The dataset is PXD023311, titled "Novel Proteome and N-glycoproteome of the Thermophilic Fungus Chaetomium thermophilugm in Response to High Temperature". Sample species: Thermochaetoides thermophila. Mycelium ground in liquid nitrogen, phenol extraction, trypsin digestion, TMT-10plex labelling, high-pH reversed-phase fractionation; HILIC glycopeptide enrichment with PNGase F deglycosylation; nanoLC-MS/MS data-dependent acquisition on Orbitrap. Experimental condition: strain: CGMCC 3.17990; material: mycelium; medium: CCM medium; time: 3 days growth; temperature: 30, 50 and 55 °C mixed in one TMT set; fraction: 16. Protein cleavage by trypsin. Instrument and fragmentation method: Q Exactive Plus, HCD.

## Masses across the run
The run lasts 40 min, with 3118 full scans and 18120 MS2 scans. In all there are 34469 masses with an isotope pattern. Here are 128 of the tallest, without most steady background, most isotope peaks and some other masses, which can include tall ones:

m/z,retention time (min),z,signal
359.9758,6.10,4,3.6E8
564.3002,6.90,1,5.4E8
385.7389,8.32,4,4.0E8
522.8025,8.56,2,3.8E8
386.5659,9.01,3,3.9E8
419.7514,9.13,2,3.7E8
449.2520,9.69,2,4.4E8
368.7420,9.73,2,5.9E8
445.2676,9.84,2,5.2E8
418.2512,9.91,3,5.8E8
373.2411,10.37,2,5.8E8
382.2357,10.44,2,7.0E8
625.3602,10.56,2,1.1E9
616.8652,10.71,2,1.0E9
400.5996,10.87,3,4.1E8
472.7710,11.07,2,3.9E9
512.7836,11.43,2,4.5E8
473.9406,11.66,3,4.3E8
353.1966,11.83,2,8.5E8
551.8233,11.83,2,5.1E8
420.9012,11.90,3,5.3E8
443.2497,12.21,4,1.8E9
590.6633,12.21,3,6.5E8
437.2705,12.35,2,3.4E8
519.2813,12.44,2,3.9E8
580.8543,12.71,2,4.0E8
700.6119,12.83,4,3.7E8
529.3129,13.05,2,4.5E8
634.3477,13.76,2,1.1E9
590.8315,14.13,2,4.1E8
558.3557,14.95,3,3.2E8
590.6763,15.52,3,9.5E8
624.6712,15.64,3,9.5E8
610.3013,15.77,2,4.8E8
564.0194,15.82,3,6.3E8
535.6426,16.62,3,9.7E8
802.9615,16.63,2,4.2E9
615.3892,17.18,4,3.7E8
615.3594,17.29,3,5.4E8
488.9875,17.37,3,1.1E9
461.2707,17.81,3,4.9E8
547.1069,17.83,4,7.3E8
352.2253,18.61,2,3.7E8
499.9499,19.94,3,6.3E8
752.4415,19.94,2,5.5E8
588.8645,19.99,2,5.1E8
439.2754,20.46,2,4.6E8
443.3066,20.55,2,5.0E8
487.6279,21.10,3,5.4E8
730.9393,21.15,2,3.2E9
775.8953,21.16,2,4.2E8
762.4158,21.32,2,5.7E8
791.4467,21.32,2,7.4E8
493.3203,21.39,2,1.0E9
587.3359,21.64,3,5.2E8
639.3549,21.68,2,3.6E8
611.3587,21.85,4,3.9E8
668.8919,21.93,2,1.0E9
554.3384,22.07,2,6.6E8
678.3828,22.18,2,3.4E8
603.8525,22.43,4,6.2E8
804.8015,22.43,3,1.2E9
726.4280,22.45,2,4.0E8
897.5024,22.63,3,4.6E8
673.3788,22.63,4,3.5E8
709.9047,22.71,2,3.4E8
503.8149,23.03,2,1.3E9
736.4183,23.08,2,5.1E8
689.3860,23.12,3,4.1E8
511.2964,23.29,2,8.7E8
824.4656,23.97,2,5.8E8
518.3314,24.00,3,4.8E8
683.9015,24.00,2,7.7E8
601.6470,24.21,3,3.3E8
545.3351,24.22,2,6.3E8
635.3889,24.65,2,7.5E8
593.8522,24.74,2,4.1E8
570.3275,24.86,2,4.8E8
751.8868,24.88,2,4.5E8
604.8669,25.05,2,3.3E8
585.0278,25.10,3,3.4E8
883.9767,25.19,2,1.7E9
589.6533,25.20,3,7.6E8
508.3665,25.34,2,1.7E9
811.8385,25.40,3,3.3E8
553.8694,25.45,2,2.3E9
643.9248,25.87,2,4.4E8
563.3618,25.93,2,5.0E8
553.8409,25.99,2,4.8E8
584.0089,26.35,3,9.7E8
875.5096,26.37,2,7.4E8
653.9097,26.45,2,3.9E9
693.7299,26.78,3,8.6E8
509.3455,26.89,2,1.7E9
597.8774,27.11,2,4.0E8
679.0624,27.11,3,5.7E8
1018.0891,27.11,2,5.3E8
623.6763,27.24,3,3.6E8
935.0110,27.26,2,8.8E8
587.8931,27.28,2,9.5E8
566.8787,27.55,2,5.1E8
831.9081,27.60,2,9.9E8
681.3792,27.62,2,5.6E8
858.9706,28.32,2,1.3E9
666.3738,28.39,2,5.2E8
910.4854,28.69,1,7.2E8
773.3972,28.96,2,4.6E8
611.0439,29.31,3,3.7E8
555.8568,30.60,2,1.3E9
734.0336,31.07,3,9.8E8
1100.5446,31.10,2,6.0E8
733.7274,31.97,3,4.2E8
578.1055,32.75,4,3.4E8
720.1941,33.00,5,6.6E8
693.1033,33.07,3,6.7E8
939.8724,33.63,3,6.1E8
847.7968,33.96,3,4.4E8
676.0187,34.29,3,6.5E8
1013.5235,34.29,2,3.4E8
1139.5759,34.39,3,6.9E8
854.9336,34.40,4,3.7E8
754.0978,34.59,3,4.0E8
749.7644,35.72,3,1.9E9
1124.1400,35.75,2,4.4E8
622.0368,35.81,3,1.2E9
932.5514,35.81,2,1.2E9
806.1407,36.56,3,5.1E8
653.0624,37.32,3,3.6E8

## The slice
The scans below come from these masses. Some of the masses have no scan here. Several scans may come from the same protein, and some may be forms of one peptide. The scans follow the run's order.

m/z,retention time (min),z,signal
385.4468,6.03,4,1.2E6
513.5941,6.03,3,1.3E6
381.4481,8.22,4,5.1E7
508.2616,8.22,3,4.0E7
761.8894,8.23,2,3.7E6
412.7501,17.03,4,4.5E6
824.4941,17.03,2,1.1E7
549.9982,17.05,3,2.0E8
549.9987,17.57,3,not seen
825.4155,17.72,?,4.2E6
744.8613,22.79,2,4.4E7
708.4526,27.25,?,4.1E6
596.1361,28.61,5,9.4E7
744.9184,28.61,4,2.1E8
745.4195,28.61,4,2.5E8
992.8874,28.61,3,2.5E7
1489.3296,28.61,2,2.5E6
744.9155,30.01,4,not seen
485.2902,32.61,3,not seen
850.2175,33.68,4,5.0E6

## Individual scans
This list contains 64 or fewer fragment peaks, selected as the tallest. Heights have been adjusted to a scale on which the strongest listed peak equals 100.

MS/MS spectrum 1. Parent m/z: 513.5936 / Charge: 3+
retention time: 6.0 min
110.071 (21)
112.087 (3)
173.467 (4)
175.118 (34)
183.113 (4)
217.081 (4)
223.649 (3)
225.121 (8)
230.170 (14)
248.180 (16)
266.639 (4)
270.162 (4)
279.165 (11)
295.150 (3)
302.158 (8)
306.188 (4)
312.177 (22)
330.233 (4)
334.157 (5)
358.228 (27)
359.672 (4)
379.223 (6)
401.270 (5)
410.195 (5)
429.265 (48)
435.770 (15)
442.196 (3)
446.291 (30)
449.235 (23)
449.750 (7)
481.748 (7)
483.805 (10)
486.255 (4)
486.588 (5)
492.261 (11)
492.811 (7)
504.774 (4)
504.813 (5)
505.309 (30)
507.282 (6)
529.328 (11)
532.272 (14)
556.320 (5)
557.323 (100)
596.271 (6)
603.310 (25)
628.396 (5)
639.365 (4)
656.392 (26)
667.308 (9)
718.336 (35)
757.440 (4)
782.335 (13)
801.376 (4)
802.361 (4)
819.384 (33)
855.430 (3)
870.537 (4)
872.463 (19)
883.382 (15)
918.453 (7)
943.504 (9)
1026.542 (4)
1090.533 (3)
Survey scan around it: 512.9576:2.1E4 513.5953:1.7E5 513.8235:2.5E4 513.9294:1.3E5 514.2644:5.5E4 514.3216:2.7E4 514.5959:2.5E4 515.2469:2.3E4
Peaks accounted for:
557.32: b3
429.27: b2
718.34: y6-CH4SO
175.12: y1
819.38: y7-CH4SO
358.23: b1
656.39: b4
603.31: y5-CH4SO
449.24: y3
312.18: y2
110.07: immonium H
872.46: b6
883.38: y7
532.27: y4-CH4SO
230.17: cleaved tag
782.34: y6
529.33: a3
492.26: parent-CH4SO(3+)
943.50: b7
667.31: y5
225.12: y3(2+)
302.16: y5-CH4SO(2+)
918.45: y8-CH4SO
596.27: y4
334.16: y5(2+)
628.40: a4
410.20: y7-CH4SO(2+)
401.27: a2
639.37: b4-NH3
757.44: b5
217.08: int. TD
330.23: a1
1026.54: b8-CH4SO
442.20: y7(2+)
295.15: y2-NH3
1090.53: b8
112.09: immonium R-NH3
Leading candidate: [TMT6plex]-QAQVTDAM[Oxidation]HHR 99%

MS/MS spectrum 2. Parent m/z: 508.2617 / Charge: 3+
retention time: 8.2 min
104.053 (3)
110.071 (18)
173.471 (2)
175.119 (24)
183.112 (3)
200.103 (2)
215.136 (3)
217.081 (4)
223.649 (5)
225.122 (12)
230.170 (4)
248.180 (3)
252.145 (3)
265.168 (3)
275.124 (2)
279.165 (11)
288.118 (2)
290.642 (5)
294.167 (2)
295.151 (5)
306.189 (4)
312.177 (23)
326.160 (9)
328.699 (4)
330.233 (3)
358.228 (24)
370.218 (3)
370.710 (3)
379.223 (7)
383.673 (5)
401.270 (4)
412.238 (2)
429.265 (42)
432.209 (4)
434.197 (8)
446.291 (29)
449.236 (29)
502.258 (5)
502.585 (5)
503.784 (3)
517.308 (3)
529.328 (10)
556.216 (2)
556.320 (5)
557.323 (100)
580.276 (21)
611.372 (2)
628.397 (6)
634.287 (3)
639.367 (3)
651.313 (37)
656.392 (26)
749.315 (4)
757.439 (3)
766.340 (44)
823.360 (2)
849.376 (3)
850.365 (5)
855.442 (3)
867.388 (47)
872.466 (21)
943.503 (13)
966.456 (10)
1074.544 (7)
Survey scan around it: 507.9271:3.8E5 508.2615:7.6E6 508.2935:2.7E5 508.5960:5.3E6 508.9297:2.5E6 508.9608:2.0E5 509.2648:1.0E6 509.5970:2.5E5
Relative to scan 1, this peptide measures about 16.00 Da lighter. Recurring here: scan 1's b4, b5, b6, b7, y1, y2, y3 and y3(2+). Shifted by that mass, divided by the ion's charge: scan 1's b8 to 1074.54, y4 to 580.28, y5 to 651.31, y5(2+) to 326.16, y6 to 766.34.
Peaks accounted for:
557.32: b3
867.39: y7
766.34: y6
429.27: b2
651.31: y5
449.24: y3
656.39: b4
358.23: b1
175.12: y1
312.18: y2
872.47: b6
580.28: y4
110.07: immonium H
943.50: b7
225.12: y3(2+)
529.33: a3
966.46: y8
326.16: y5(2+)
434.20: y7(2+)
1074.54: b8
628.40: a4
290.64: y4(2+)
502.59: parent-NH3(3+)
850.37: y7-NH3
383.67: y6(2+)
502.26: parent-H2O(3+)
295.15: y2-NH3
432.21: y3-NH3
230.17: cleaved tag
217.08: int. TD
749.32: y6-NH3
401.27: a2
849.38: y7-H2O
757.44: b5
855.44: b6-NH3
639.37: b4-NH3
104.05: immonium M
634.29: y5-NH3
330.23: a1
412.24: b2-NH3
275.12: int. HH
288.12: int. TDA
200.10: int. AQ
294.17: y2-H2O
Leading candidate: [TMT6plex]-QAQVTDAMHHR 99%

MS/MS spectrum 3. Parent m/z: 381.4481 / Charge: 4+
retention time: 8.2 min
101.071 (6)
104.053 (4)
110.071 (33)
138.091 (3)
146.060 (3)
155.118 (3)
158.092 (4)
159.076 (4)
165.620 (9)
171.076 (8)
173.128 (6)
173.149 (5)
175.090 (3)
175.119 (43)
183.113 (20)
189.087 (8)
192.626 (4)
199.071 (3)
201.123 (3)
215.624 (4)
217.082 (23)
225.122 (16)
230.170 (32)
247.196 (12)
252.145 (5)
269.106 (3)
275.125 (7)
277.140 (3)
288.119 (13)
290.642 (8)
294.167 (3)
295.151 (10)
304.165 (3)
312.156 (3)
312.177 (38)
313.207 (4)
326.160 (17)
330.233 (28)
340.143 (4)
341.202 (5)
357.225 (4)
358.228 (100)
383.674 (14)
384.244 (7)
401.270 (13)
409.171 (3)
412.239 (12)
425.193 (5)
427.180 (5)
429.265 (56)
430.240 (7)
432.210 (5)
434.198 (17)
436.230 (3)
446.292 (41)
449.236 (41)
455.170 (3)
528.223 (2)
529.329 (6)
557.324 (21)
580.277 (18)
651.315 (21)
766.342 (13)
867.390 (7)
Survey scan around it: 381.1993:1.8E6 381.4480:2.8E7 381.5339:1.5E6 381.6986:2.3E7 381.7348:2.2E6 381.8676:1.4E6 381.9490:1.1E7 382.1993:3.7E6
The same neutral mass as scan 2, in a different charge state and at about the same time. Recurring here: that scan's y4, y4(2+), y5, y5(2+), y6, y6(2+), y7 and y7(2+).
Peaks accounted for:
358.23: b1
429.27: b2
175.12: y1
449.24: y3
312.18: y2
110.07: immonium H
230.17: cleaved tag
330.23: a1
217.08: int. TD
557.32: b3
651.32: y5
183.11: int. VT-H2O
580.28: y4
326.16: y5(2+)
434.20: y7(2+)
225.12: y3(2+)
383.67: y6(2+)
288.12: int. TDA
766.34: y6
401.27: a2
412.24: b2-NH3
295.15: y2-NH3
189.09: int. TD-CO
290.64: y4(2+)
275.13: int. HH
867.39: y7
101.07: immonium Q
173.13: int. VT-CO
529.33: a3
432.21: y3-NH3
425.19: y7-H2O(2+)
158.09: y1-NH3
104.05: immonium M
340.14: int. AMH
294.17: y2-H2O
201.12: int. VT
269.11: int. MH
455.17: int. DAMH
199.07: int. TD-H2O
Leading candidate: [TMT6plex]-QAQVTDAMHHR 99%

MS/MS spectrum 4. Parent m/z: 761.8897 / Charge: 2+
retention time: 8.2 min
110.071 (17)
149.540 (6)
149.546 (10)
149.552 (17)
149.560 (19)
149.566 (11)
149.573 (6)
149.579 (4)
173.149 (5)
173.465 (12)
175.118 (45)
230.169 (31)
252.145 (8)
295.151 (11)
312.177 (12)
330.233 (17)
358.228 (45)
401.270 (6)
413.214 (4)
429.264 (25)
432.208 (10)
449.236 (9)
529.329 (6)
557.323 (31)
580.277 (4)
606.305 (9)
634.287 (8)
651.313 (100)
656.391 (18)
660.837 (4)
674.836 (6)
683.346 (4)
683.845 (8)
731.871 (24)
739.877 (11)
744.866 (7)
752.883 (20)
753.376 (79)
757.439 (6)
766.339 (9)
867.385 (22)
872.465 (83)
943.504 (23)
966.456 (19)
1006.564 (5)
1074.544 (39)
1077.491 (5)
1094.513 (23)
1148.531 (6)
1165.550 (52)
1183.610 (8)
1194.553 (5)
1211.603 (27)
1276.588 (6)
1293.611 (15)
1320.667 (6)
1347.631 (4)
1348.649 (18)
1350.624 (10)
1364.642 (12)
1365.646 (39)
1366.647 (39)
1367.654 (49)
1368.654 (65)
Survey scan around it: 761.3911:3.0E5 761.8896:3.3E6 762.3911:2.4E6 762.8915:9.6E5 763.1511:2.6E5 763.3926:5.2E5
Same neutral mass as scan 3, in a different charge state and at about the same time. The peaks in common include that scan's b3, y1, y2, y3, y4, y5, y6 and y7.
Peaks accounted for:
651.31: y5
872.47: b6
753.38: parent-NH3(2+)
1165.55: y10
358.23: b1
175.12: y1
1074.54: b8
230.17: cleaved tag
557.32: b3
1211.60: b9
429.26: b2
943.50: b7
1094.51: y9
867.39: y7
752.88: parent-H2O(2+)
966.46: y8
1348.65: b10
656.39: b4
330.23: a1
110.07: immonium H
312.18: y2
295.15: y2-NH3
432.21: y3-NH3
606.31: b9(2+)
449.24: y3
766.34: y6
1183.61: a9
634.29: y5-NH3
1148.53: y10-NH3
674.84: b10(2+)
757.44: b5
529.33: a3
401.27: a2
1320.67: a10
1077.49: y9-NH3
580.28: y4
Leading candidate: [TMT6plex]-QAQVTDAMHHR 99%

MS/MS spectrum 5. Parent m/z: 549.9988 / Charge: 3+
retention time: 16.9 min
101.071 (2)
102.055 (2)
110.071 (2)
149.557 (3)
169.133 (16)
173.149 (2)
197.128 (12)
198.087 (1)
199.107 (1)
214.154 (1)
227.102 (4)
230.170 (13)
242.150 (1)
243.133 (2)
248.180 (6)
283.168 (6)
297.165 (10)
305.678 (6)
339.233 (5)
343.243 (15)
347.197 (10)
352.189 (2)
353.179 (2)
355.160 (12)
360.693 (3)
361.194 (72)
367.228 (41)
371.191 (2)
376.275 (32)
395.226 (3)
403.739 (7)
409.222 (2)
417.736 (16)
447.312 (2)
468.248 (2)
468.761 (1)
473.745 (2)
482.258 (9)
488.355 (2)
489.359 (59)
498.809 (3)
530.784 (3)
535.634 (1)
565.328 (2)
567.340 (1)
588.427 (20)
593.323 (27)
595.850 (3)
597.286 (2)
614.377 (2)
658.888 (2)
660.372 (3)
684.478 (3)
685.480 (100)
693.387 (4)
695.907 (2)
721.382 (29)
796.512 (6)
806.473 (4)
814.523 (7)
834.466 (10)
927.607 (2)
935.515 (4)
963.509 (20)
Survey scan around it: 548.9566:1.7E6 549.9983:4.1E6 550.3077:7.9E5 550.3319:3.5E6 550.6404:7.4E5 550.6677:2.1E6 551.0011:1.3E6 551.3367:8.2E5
Peaks accounted for:
685.48: y4
361.19: b4(2+)
489.36: y2
367.23: b1
376.28: y1
721.38: b4
593.32: b3
963.51: b6
588.43: y3
169.13: int. PV-CO
417.74: b5(2+)
343.24: y4(2+)
230.17: cleaved tag
197.13: int. PV
355.16: int. PEQ
834.47: b5
297.17: b3(2+)
482.26: b6(2+)
814.52: y5
796.51: y5-H2O
339.23: a1
806.47: a5
935.52: a6
227.10: int. PE
693.39: a4
530.78: b7(2+)
352.19: b4-H2O(2+)
597.29: int. PEQLE
565.33: a3
473.75: b6-NH3(2+)
927.61: y6
468.25: int. PEQL
110.07: immonium H
243.13: int. LE
102.06: immonium E
101.07: immonium Q
371.19: int. EQL
353.18: int. EQL-H2O
409.22: b5-NH3(2+)
242.15: int. QL
214.15: int. QL-CO
199.11: int. PE-CO
Leading candidate: [TMT6plex]-HPEQLEPVLK[TMT6plex] 99%

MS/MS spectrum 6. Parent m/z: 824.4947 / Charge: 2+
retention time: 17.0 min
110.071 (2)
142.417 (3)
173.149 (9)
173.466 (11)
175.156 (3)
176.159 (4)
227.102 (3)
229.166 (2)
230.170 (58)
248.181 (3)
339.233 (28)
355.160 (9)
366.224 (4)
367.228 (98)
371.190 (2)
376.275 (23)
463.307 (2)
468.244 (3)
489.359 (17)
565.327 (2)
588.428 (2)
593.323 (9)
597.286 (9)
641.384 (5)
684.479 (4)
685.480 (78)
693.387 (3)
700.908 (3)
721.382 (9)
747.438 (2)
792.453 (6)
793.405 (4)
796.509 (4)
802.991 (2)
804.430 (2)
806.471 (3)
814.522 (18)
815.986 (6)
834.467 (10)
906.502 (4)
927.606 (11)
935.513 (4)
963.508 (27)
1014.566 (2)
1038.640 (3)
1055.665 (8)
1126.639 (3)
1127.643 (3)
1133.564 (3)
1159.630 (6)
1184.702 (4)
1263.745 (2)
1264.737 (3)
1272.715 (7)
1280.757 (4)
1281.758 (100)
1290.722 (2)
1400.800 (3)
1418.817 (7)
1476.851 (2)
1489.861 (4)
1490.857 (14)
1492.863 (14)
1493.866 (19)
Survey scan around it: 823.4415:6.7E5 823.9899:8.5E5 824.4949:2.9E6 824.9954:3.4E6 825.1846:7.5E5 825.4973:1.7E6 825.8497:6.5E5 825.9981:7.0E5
The same neutral mass as scan 5, in a different charge state and at about the same time. Recurring here: that scan's b5, b6, y1, y2, y3, y4, y5 and y6.
Peaks accounted for:
1281.76: y9
367.23: b1
685.48: y4
230.17: cleaved tag
339.23: a1
963.51: b6
376.28: y1
814.52: y5
489.36: y2
927.61: y6
834.47: b5
593.32: b3
597.29: int. PEQLE
721.38: b4
355.16: int. PEQ
1055.67: y7
1272.72: b9
815.99: parent-NH3(2+)
1159.63: b8
641.38: y9(2+)
796.51: y5-H2O
1184.70: y8
935.51: a6
1038.64: y7-NH3
227.10: int. PE
693.39: a4
468.24: int. PEQL
806.47: a5
1264.74: y9-NH3
1263.75: y9-H2O
588.43: y3
110.07: immonium H
371.19: int. EQL
565.33: a3
Leading candidate: [TMT6plex]-HPEQLEPVLK[TMT6plex] 99%

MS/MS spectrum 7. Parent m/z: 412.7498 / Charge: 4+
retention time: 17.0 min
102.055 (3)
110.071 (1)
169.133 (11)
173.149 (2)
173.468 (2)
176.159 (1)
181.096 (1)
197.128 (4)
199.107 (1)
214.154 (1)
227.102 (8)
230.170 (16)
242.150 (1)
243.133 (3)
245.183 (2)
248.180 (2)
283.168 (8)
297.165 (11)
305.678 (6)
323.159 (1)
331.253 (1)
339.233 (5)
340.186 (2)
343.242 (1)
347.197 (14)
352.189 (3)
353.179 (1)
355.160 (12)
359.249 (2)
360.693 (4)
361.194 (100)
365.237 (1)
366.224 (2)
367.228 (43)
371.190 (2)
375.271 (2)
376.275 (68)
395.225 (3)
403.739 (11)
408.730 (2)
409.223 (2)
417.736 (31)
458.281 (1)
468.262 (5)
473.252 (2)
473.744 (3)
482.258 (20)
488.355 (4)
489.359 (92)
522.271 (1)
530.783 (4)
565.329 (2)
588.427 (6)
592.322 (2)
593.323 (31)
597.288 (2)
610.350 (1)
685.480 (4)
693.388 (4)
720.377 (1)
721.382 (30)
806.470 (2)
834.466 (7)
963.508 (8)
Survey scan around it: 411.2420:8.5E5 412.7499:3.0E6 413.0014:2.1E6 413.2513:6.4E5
The same neutral mass as scan 5, in a different charge state and at about the same time. Shared peaks include that scan's b6, b6(2+), b7(2+), y1, y2, y3, y4 and y4(2+).
Peaks accounted for:
361.19: b4(2+)
489.36: y2
376.28: y1
367.23: b1
417.74: b5(2+)
593.32: b3
721.38: b4
482.26: b6(2+)
230.17: cleaved tag
355.16: int. PEQ
169.13: int. PV-CO
297.17: b3(2+)
963.51: b6
227.10: int. PE
834.47: b5
588.43: y3
339.23: a1
197.13: int. PV
530.78: b7(2+)
693.39: a4
685.48: y4
473.74: b6-NH3(2+)
352.19: b4-H2O(2+)
243.13: int. LE
102.06: immonium E
597.29: int. PEQLE
409.22: b5-NH3(2+)
340.19: int. LEP
473.25: b6-H2O(2+)
565.33: a3
245.18: y2(2+)
806.47: a5
408.73: b5-H2O(2+)
371.19: int. EQL
359.25: y1-NH3
199.11: int. PE-CO
214.15: int. QL-CO
522.27: b7-NH3(2+)
353.18: int. EQL-H2O
110.07: immonium H
242.15: int. QL
343.24: y4(2+)
Leading candidate: [TMT6plex]-HPEQLEPVLK[TMT6plex] 99%

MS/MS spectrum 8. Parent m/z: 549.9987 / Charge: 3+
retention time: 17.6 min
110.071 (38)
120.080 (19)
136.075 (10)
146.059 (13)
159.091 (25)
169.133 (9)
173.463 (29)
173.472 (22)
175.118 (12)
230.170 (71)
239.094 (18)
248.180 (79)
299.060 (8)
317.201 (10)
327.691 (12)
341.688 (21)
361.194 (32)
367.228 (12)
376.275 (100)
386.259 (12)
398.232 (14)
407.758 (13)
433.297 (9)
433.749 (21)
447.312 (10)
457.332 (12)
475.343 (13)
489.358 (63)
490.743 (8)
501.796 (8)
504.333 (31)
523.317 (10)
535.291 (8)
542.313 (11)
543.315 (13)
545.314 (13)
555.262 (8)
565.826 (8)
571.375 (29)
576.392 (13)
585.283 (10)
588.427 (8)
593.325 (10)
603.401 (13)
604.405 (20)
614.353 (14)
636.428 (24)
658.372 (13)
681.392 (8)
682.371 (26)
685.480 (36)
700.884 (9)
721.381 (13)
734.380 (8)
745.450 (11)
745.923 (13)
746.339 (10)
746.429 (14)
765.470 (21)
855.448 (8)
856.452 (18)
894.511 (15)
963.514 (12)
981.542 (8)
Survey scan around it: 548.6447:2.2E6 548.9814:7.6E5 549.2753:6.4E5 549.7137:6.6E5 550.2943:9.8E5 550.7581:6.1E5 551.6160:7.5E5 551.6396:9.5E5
Same precursor as scan 5. The peaks in common include that scan's b3, b4, b4(2+), b6, y1, y2, y3 and y4.
Peaks accounted for:
376.28: y1
230.17: cleaved tag
489.36: y2
110.07: immonium H
685.48: y4
361.19: b4(2+)
721.38: b4
963.51: b6
367.23: b1
593.33: b3
588.43: y3
Leading candidate: [TMT6plex]-HPEQLEPVLK[TMT6plex] 99%

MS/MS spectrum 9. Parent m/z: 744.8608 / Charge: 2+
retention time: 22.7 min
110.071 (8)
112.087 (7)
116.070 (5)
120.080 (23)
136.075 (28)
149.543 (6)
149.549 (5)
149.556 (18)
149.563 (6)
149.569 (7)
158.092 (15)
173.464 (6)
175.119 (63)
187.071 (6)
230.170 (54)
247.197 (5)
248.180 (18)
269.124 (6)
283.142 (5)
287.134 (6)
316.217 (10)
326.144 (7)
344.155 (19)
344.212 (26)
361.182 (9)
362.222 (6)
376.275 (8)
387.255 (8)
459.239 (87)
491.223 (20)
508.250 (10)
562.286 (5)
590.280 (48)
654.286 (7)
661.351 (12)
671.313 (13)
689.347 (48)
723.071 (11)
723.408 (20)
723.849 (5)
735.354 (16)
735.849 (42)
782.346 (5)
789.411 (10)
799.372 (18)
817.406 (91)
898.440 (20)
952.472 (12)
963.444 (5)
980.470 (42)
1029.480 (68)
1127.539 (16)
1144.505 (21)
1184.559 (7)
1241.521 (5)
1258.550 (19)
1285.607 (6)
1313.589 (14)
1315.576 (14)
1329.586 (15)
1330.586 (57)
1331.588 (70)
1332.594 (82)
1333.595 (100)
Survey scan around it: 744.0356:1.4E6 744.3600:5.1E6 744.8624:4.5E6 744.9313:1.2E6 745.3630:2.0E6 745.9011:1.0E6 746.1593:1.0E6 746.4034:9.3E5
Peaks accounted for:
817.41: b5
459.24: b2
1029.48: y8
175.12: y1
230.17: cleaved tag
590.28: b3
689.35: b4
735.85: parent-NH3(2+)
980.47: b6
136.08: immonium Y
344.21: b1
120.08: immonium F
1144.51: y9
898.44: y7
491.22: y4-NH3
344.16: y3-NH3
799.37: y6
735.35: parent-H2O(2+)
1127.54: b7
158.09: y1-NH3
1313.59: b9
671.31: y5
952.47: a6
661.35: a4
508.25: y4
316.22: a1
789.41: a5
361.18: y3
654.29: y5-NH3
112.09: immonium R-NH3
1184.56: b8
1285.61: a9
287.13: y2-NH3
187.07: int. GE
963.44: b6-NH3
562.29: a3
782.35: y6-NH3
Leading candidate: [TMT6plex]-NDMVQYFGER selected as M+1 99%

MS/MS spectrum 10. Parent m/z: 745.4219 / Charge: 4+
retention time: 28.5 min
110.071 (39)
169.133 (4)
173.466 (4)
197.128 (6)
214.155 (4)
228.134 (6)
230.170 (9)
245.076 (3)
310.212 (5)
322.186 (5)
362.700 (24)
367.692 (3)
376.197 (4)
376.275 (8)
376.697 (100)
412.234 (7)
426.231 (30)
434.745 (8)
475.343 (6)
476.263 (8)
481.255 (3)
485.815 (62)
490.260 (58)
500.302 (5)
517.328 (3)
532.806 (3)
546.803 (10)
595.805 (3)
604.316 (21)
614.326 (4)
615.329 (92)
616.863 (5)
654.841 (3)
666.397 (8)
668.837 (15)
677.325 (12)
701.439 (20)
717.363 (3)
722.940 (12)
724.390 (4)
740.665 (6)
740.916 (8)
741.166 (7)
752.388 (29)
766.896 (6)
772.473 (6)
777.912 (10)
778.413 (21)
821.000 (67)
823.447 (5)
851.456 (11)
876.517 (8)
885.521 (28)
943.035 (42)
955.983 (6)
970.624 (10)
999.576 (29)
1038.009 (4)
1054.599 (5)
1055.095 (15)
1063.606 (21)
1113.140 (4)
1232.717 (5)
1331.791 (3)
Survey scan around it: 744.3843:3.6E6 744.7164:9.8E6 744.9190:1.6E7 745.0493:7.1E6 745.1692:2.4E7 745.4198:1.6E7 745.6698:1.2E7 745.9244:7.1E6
Peaks accounted for:
376.70: b6(2+)
615.33: b5
821.00: y12(2+)
485.82: y6(2+)
490.26: b8(2+)
943.04: y14(2+)
110.07: immonium H
426.23: b7(2+)
752.39: b6
999.58: y15(2+)
885.52: y13(2+)
604.32: b10(2+)
1063.61: y16(2+)
701.44: y4
668.84: b11(2+)
1055.10: y16-NH3(2+)
722.94: y10(2+)
851.46: b7
546.80: b9(2+)
970.62: y6
230.17: cleaved tag
666.40: y9(2+)
876.52: y13-H2O(2+)
376.28: y1
740.92: parent-NH3(4+) M+1
741.17: parent-NH3(4+) M+2
197.13: int. PV
766.90: b13(2+)
475.34: y2
228.13: int. VQ
772.47: y11(2+)
740.67: parent-NH3(4+)
1054.60: y16-H2O(2+)
616.86: y8(2+)
310.21: int. PVL
823.45: b14(2+)
1232.72: y8
500.30: b4
724.39: a6
1113.14: y17(2+)
169.13: int. PV-CO
481.26: b8-H2O(2+)
1331.79: y9
367.69: b6-H2O(2+)
717.36: b12(2+)
245.08: int. DE
595.81: b10-NH3(2+)
Leading candidate: [TMT6plex]-AAGADHVQIDEPVLVFDLRPEVK[TMT6plex] selected as M+2 99%

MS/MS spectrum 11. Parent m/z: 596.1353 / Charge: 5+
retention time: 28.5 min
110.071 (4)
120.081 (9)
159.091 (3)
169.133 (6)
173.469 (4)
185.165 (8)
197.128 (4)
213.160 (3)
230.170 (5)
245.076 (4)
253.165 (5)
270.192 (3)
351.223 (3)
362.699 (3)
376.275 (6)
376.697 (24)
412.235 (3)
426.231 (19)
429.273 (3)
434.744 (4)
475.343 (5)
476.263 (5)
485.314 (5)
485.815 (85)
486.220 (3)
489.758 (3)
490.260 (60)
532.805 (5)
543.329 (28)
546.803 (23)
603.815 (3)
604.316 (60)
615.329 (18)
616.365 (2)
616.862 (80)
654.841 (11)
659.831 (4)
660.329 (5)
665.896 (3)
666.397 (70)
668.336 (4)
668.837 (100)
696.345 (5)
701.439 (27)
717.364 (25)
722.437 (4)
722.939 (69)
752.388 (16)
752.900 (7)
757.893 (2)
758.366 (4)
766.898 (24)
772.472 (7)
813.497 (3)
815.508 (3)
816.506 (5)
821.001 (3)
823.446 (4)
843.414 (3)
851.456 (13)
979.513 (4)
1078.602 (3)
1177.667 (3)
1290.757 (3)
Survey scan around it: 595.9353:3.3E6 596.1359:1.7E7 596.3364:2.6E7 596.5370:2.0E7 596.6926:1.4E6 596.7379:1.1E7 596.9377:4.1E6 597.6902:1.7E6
Peaks accounted for:
668.84: b11(2+)
485.82: y6(2+)
616.86: y8(2+)
666.40: y9(2+)
722.94: y10(2+)
490.26: b8(2+)
604.32: b10(2+)
543.33: y7(2+)
701.44: y4
717.36: b12(2+)
766.90: b13(2+)
376.70: b6(2+)
546.80: b9(2+)
426.23: b7(2+)
615.33: b5
752.39: b6
851.46: b7
120.08: immonium F
185.17: int. VL-CO
772.47: y11(2+)
376.28: y1
169.13: int. PV-CO
475.34: y2
230.17: cleaved tag
660.33: b11-NH3(2+)
823.45: b14(2+)
197.13: int. PV
110.07: immonium H
659.83: b11-H2O(2+)
979.51: b8
245.08: int. DE
486.22: int. QIDE
213.16: int. VL
821.00: y12(2+)
351.22: y4(2+)
270.19: int. LR
757.89: b13-H2O(2+)
Leading candidate: [TMT6plex]-AAGADHVQIDEPVLVFDLRPEVK[TMT6plex] 99%

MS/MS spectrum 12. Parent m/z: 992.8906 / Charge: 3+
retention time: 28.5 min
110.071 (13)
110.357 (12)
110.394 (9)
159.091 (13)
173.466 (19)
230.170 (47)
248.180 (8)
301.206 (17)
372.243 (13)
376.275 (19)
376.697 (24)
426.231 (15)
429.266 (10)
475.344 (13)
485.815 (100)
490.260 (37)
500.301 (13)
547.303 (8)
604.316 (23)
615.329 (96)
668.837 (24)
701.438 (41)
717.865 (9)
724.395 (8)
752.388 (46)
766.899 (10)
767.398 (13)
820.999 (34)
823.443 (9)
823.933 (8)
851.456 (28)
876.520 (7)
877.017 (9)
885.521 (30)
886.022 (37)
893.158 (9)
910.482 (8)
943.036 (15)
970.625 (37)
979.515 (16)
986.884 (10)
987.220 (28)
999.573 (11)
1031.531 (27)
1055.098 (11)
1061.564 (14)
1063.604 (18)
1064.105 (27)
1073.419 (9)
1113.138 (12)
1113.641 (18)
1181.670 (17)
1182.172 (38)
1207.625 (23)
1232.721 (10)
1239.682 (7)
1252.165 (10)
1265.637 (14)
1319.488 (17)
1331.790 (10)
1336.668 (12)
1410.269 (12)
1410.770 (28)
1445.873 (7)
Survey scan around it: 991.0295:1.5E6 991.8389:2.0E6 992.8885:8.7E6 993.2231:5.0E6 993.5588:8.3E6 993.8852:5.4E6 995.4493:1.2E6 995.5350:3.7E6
The same neutral mass as scan 11, at another charge and at about the same time. Shared peaks include that scan's b11(2+), b13(2+), b14(2+), y1, y2, y4, y6(2+) and y12(2+).
Peaks accounted for:
485.82: y6(2+)
615.33: b5
230.17: cleaved tag
752.39: b6
701.44: y4
1182.17: y18(2+) M+1
886.02: y13(2+) M+1
490.26: b8(2+)
970.63: y6
821.00: y12(2+)
885.52: y13(2+)
851.46: b7
987.22: parent-NH3(3+)
1064.11: y16(2+) M+1
376.70: b6(2+)
668.84: b11(2+)
604.32: b10(2+)
1207.63: b10
376.28: y1
1113.64: y17(2+) M+1
1063.60: y16(2+)
1181.67: y18(2+)
301.21: b1
979.52: b8
943.04: y14(2+)
426.23: b7(2+)
500.30: b4
767.40: b13(2+) M+1
372.24: b2
475.34: y2
110.07: immonium H
1113.14: y17(2+)
1336.67: b11
1055.10: y16-NH3(2+)
999.57: y15(2+)
766.90: b13(2+)
1232.72: y8
986.88: parent-H2O(3+)
429.27: b3
1331.79: y9
823.44: b14(2+)
877.02: y13-H2O(2+) M+1
724.40: a6
876.52: y13-H2O(2+)
Leading candidate: [TMT6plex]-AAGADHVQIDEPVLVFDLRPEVK[TMT6plex] 99%

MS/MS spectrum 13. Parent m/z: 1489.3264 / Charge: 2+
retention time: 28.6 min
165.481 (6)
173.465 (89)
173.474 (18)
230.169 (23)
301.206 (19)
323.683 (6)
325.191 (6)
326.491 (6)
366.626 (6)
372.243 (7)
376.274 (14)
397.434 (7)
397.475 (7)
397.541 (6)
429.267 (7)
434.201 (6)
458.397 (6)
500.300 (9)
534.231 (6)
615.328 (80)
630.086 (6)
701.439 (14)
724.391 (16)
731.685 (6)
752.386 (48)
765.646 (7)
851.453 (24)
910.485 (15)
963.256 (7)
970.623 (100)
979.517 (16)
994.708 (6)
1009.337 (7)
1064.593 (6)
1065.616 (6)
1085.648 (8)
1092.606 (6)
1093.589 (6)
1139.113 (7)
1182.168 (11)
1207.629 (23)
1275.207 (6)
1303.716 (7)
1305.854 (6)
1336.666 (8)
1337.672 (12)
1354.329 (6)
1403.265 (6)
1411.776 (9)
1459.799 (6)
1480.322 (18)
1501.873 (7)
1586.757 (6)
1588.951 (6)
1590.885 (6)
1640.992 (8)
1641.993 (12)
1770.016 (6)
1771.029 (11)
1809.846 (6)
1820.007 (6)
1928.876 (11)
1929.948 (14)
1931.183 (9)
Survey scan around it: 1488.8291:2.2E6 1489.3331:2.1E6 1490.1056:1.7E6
Peaks accounted for:
970.62: y6
615.33: b5
752.39: b6
851.45: b7
230.17: cleaved tag
1207.63: b10
301.21: b1
1480.32: parent-NH3(2+)
724.39: a6
979.52: b8
701.44: y4
376.27: y1
1641.99: y12 M+1
1337.67: b11 M+1
1771.03: y13 M+1
500.30: b4
1640.99: y12
1085.65: y7
1336.67: b11
372.24: b2
429.27: b3
1770.02: y13
1092.61: b9
Leading candidate: [TMT6plex]-AAGADHVQIDEPVLVFDLRPEVK[TMT6plex] selected as M+1 99%

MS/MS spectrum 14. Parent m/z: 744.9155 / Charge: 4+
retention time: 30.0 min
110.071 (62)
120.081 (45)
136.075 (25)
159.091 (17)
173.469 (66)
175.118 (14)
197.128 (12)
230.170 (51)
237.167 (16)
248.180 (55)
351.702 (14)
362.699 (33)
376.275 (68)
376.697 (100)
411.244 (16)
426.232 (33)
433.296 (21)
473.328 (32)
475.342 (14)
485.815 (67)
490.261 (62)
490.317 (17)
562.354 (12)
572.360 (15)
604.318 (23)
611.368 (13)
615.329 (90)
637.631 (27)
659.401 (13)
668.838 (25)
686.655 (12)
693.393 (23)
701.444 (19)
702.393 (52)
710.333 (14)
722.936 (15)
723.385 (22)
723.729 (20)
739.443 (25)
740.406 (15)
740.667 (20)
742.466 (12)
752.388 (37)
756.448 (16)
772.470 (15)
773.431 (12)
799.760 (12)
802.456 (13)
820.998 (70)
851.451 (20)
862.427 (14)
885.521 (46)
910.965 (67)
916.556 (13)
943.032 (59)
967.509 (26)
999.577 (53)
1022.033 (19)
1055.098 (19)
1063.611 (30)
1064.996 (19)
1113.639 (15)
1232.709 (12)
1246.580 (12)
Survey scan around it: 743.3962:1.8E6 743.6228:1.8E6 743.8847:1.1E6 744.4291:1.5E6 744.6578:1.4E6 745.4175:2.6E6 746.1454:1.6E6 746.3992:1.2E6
The same neutral mass as scan 11, in a different charge state. The peaks in common include that scan's b11(2+), y1, y2, y4, y6(2+), y10(2+), y11(2+) and y12(2+).
Peaks accounted for:
376.70: b6(2+)
615.33: b5
821.00: y12(2+)
376.28: y1
485.82: y6(2+)
490.26: b8(2+)
110.07: immonium H
943.03: y14(2+)
999.58: y15(2+)
230.17: cleaved tag
885.52: y13(2+)
120.08: immonium F
752.39: b6
426.23: b7(2+)
1063.61: y16(2+)
668.84: b11(2+)
604.32: b10(2+)
851.45: b7
740.67: parent-NH3(4+)
701.44: y4
1055.10: y16-NH3(2+)
722.94: y10(2+)
772.47: y11(2+)
475.34: y2
197.13: int. PV
1232.71: y8
Leading candidate: [TMT6plex]-AAGADHVQIDEPVLVFDLRPEVK[TMT6plex] 99%

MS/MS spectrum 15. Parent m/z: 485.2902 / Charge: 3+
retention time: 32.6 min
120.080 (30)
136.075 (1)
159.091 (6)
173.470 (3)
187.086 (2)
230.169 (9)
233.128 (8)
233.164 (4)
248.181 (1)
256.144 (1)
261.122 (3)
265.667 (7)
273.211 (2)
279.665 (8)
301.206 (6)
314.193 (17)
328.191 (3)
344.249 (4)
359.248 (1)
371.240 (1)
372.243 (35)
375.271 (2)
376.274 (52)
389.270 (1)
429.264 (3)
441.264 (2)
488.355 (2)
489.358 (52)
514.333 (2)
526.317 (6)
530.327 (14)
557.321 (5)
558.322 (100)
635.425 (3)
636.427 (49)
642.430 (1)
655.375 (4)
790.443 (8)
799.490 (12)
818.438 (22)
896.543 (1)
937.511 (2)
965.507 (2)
Peaks accounted for:
558.32: b3
376.27: y1
489.36: y2
636.43: y3
372.24: b2
120.08: immonium F
818.44: b5
530.33: a3
799.49: y4
230.17: cleaved tag
790.44: a5
233.13: int. PY-CO
159.09: immonium W
301.21: b1
655.38: b4
344.25: a2
261.12: int. PY
965.51: b6
273.21: a1
937.51: a6
896.54: y5
136.08: immonium Y
359.25: y1-NH3
Leading candidate: [TMT6plex]-AAWPYFLK[TMT6plex] 99%

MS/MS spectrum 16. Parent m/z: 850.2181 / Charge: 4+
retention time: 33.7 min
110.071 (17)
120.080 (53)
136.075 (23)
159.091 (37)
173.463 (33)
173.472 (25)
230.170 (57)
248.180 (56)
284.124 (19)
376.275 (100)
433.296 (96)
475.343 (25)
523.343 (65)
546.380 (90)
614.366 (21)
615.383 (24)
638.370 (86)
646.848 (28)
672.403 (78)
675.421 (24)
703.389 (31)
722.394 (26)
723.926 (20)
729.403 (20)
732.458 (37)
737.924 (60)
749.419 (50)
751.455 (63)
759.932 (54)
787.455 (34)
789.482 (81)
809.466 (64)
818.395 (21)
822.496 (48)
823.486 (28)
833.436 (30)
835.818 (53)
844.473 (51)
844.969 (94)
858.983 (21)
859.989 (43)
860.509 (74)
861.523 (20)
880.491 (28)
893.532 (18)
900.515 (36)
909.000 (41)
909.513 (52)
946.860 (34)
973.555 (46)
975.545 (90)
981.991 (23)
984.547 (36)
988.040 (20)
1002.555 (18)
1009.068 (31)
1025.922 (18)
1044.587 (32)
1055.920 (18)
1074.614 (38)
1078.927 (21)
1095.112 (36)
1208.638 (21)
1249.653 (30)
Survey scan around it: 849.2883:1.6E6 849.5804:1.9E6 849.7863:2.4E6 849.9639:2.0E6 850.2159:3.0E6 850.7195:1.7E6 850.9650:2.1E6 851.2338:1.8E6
Peaks accounted for: nothing assigned
Leading candidate: no reliable match

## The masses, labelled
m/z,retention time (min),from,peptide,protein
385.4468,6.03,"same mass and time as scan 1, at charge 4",[TMT6plex]-QAQVTDAM[Oxidation]HHR,5-methyltetrahydropteroyltriglutamate--homocysteine S-methyltransferase (G0S4R4)
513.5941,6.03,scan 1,[TMT6plex]-QAQVTDAM[Oxidation]HHR,5-methyltetrahydropteroyltriglutamate--homocysteine S-methyltransferase (G0S4R4)
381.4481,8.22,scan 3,[TMT6plex]-QAQVTDAMHHR,5-methyltetrahydropteroyltriglutamate--homocysteine S-methyltransferase (G0S4R4)
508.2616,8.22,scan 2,[TMT6plex]-QAQVTDAMHHR,5-methyltetrahydropteroyltriglutamate--homocysteine S-methyltransferase (G0S4R4)
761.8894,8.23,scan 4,[TMT6plex]-QAQVTDAMHHR,5-methyltetrahydropteroyltriglutamate--homocysteine S-methyltransferase (G0S4R4)
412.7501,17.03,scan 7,[TMT6plex]-HPEQLEPVLK[TMT6plex],5-methyltetrahydropteroyltriglutamate--homocysteine S-methyltransferase (G0S4R4)
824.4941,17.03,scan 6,[TMT6plex]-HPEQLEPVLK[TMT6plex],5-methyltetrahydropteroyltriglutamate--homocysteine S-methyltransferase (G0S4R4)
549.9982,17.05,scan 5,[TMT6plex]-HPEQLEPVLK[TMT6plex],5-methyltetrahydropteroyltriglutamate--homocysteine S-methyltransferase (G0S4R4)
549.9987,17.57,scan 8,[TMT6plex]-HPEQLEPVLK[TMT6plex],5-methyltetrahydropteroyltriglutamate--homocysteine S-methyltransferase (G0S4R4)
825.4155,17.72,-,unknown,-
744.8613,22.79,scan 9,[TMT6plex]-NDMVQYFGER selected as M+1,5-methyltetrahydropteroyltriglutamate--homocysteine S-methyltransferase (G0S4R4)
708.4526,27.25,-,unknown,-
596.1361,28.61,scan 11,[TMT6plex]-AAGADHVQIDEPVLVFDLRPEVK[TMT6plex],5-methyltetrahydropteroyltriglutamate--homocysteine S-methyltransferase (G0S4R4)
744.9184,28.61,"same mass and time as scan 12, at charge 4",[TMT6plex]-AAGADHVQIDEPVLVFDLRPEVK[TMT6plex],5-methyltetrahydropteroyltriglutamate--homocysteine S-methyltransferase (G0S4R4)
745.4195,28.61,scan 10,[TMT6plex]-AAGADHVQIDEPVLVFDLRPEVK[TMT6plex] selected as M+2,5-methyltetrahydropteroyltriglutamate--homocysteine S-methyltransferase (G0S4R4)
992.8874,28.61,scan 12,[TMT6plex]-AAGADHVQIDEPVLVFDLRPEVK[TMT6plex],5-methyltetrahydropteroyltriglutamate--homocysteine S-methyltransferase (G0S4R4)
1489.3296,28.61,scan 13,[TMT6plex]-AAGADHVQIDEPVLVFDLRPEVK[TMT6plex] selected as M+1,5-methyltetrahydropteroyltriglutamate--homocysteine S-methyltransferase (G0S4R4)
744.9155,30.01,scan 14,[TMT6plex]-AAGADHVQIDEPVLVFDLRPEVK[TMT6plex],5-methyltetrahydropteroyltriglutamate--homocysteine S-methyltransferase (G0S4R4)
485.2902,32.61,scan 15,[TMT6plex]-AAWPYFLK[TMT6plex],Peroxisomal hydratase-dehydrogenase-epimerase (G0S3V4)
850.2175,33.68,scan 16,unknown,-

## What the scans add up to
- Scans 1, 2, 3, 4, 5, 6, 7, 8, 9, 10, 11, 12, 13 and 14: 4 peptides of 5-methyltetrahydropteroyltriglutamate--homocysteine S-methyltransferase (CTHT_0023250, G0S4R4, Chaetomium thermophilum). These scans cover residues 200-222, 274-283, 406-416 and 498-507 of its 769 residues.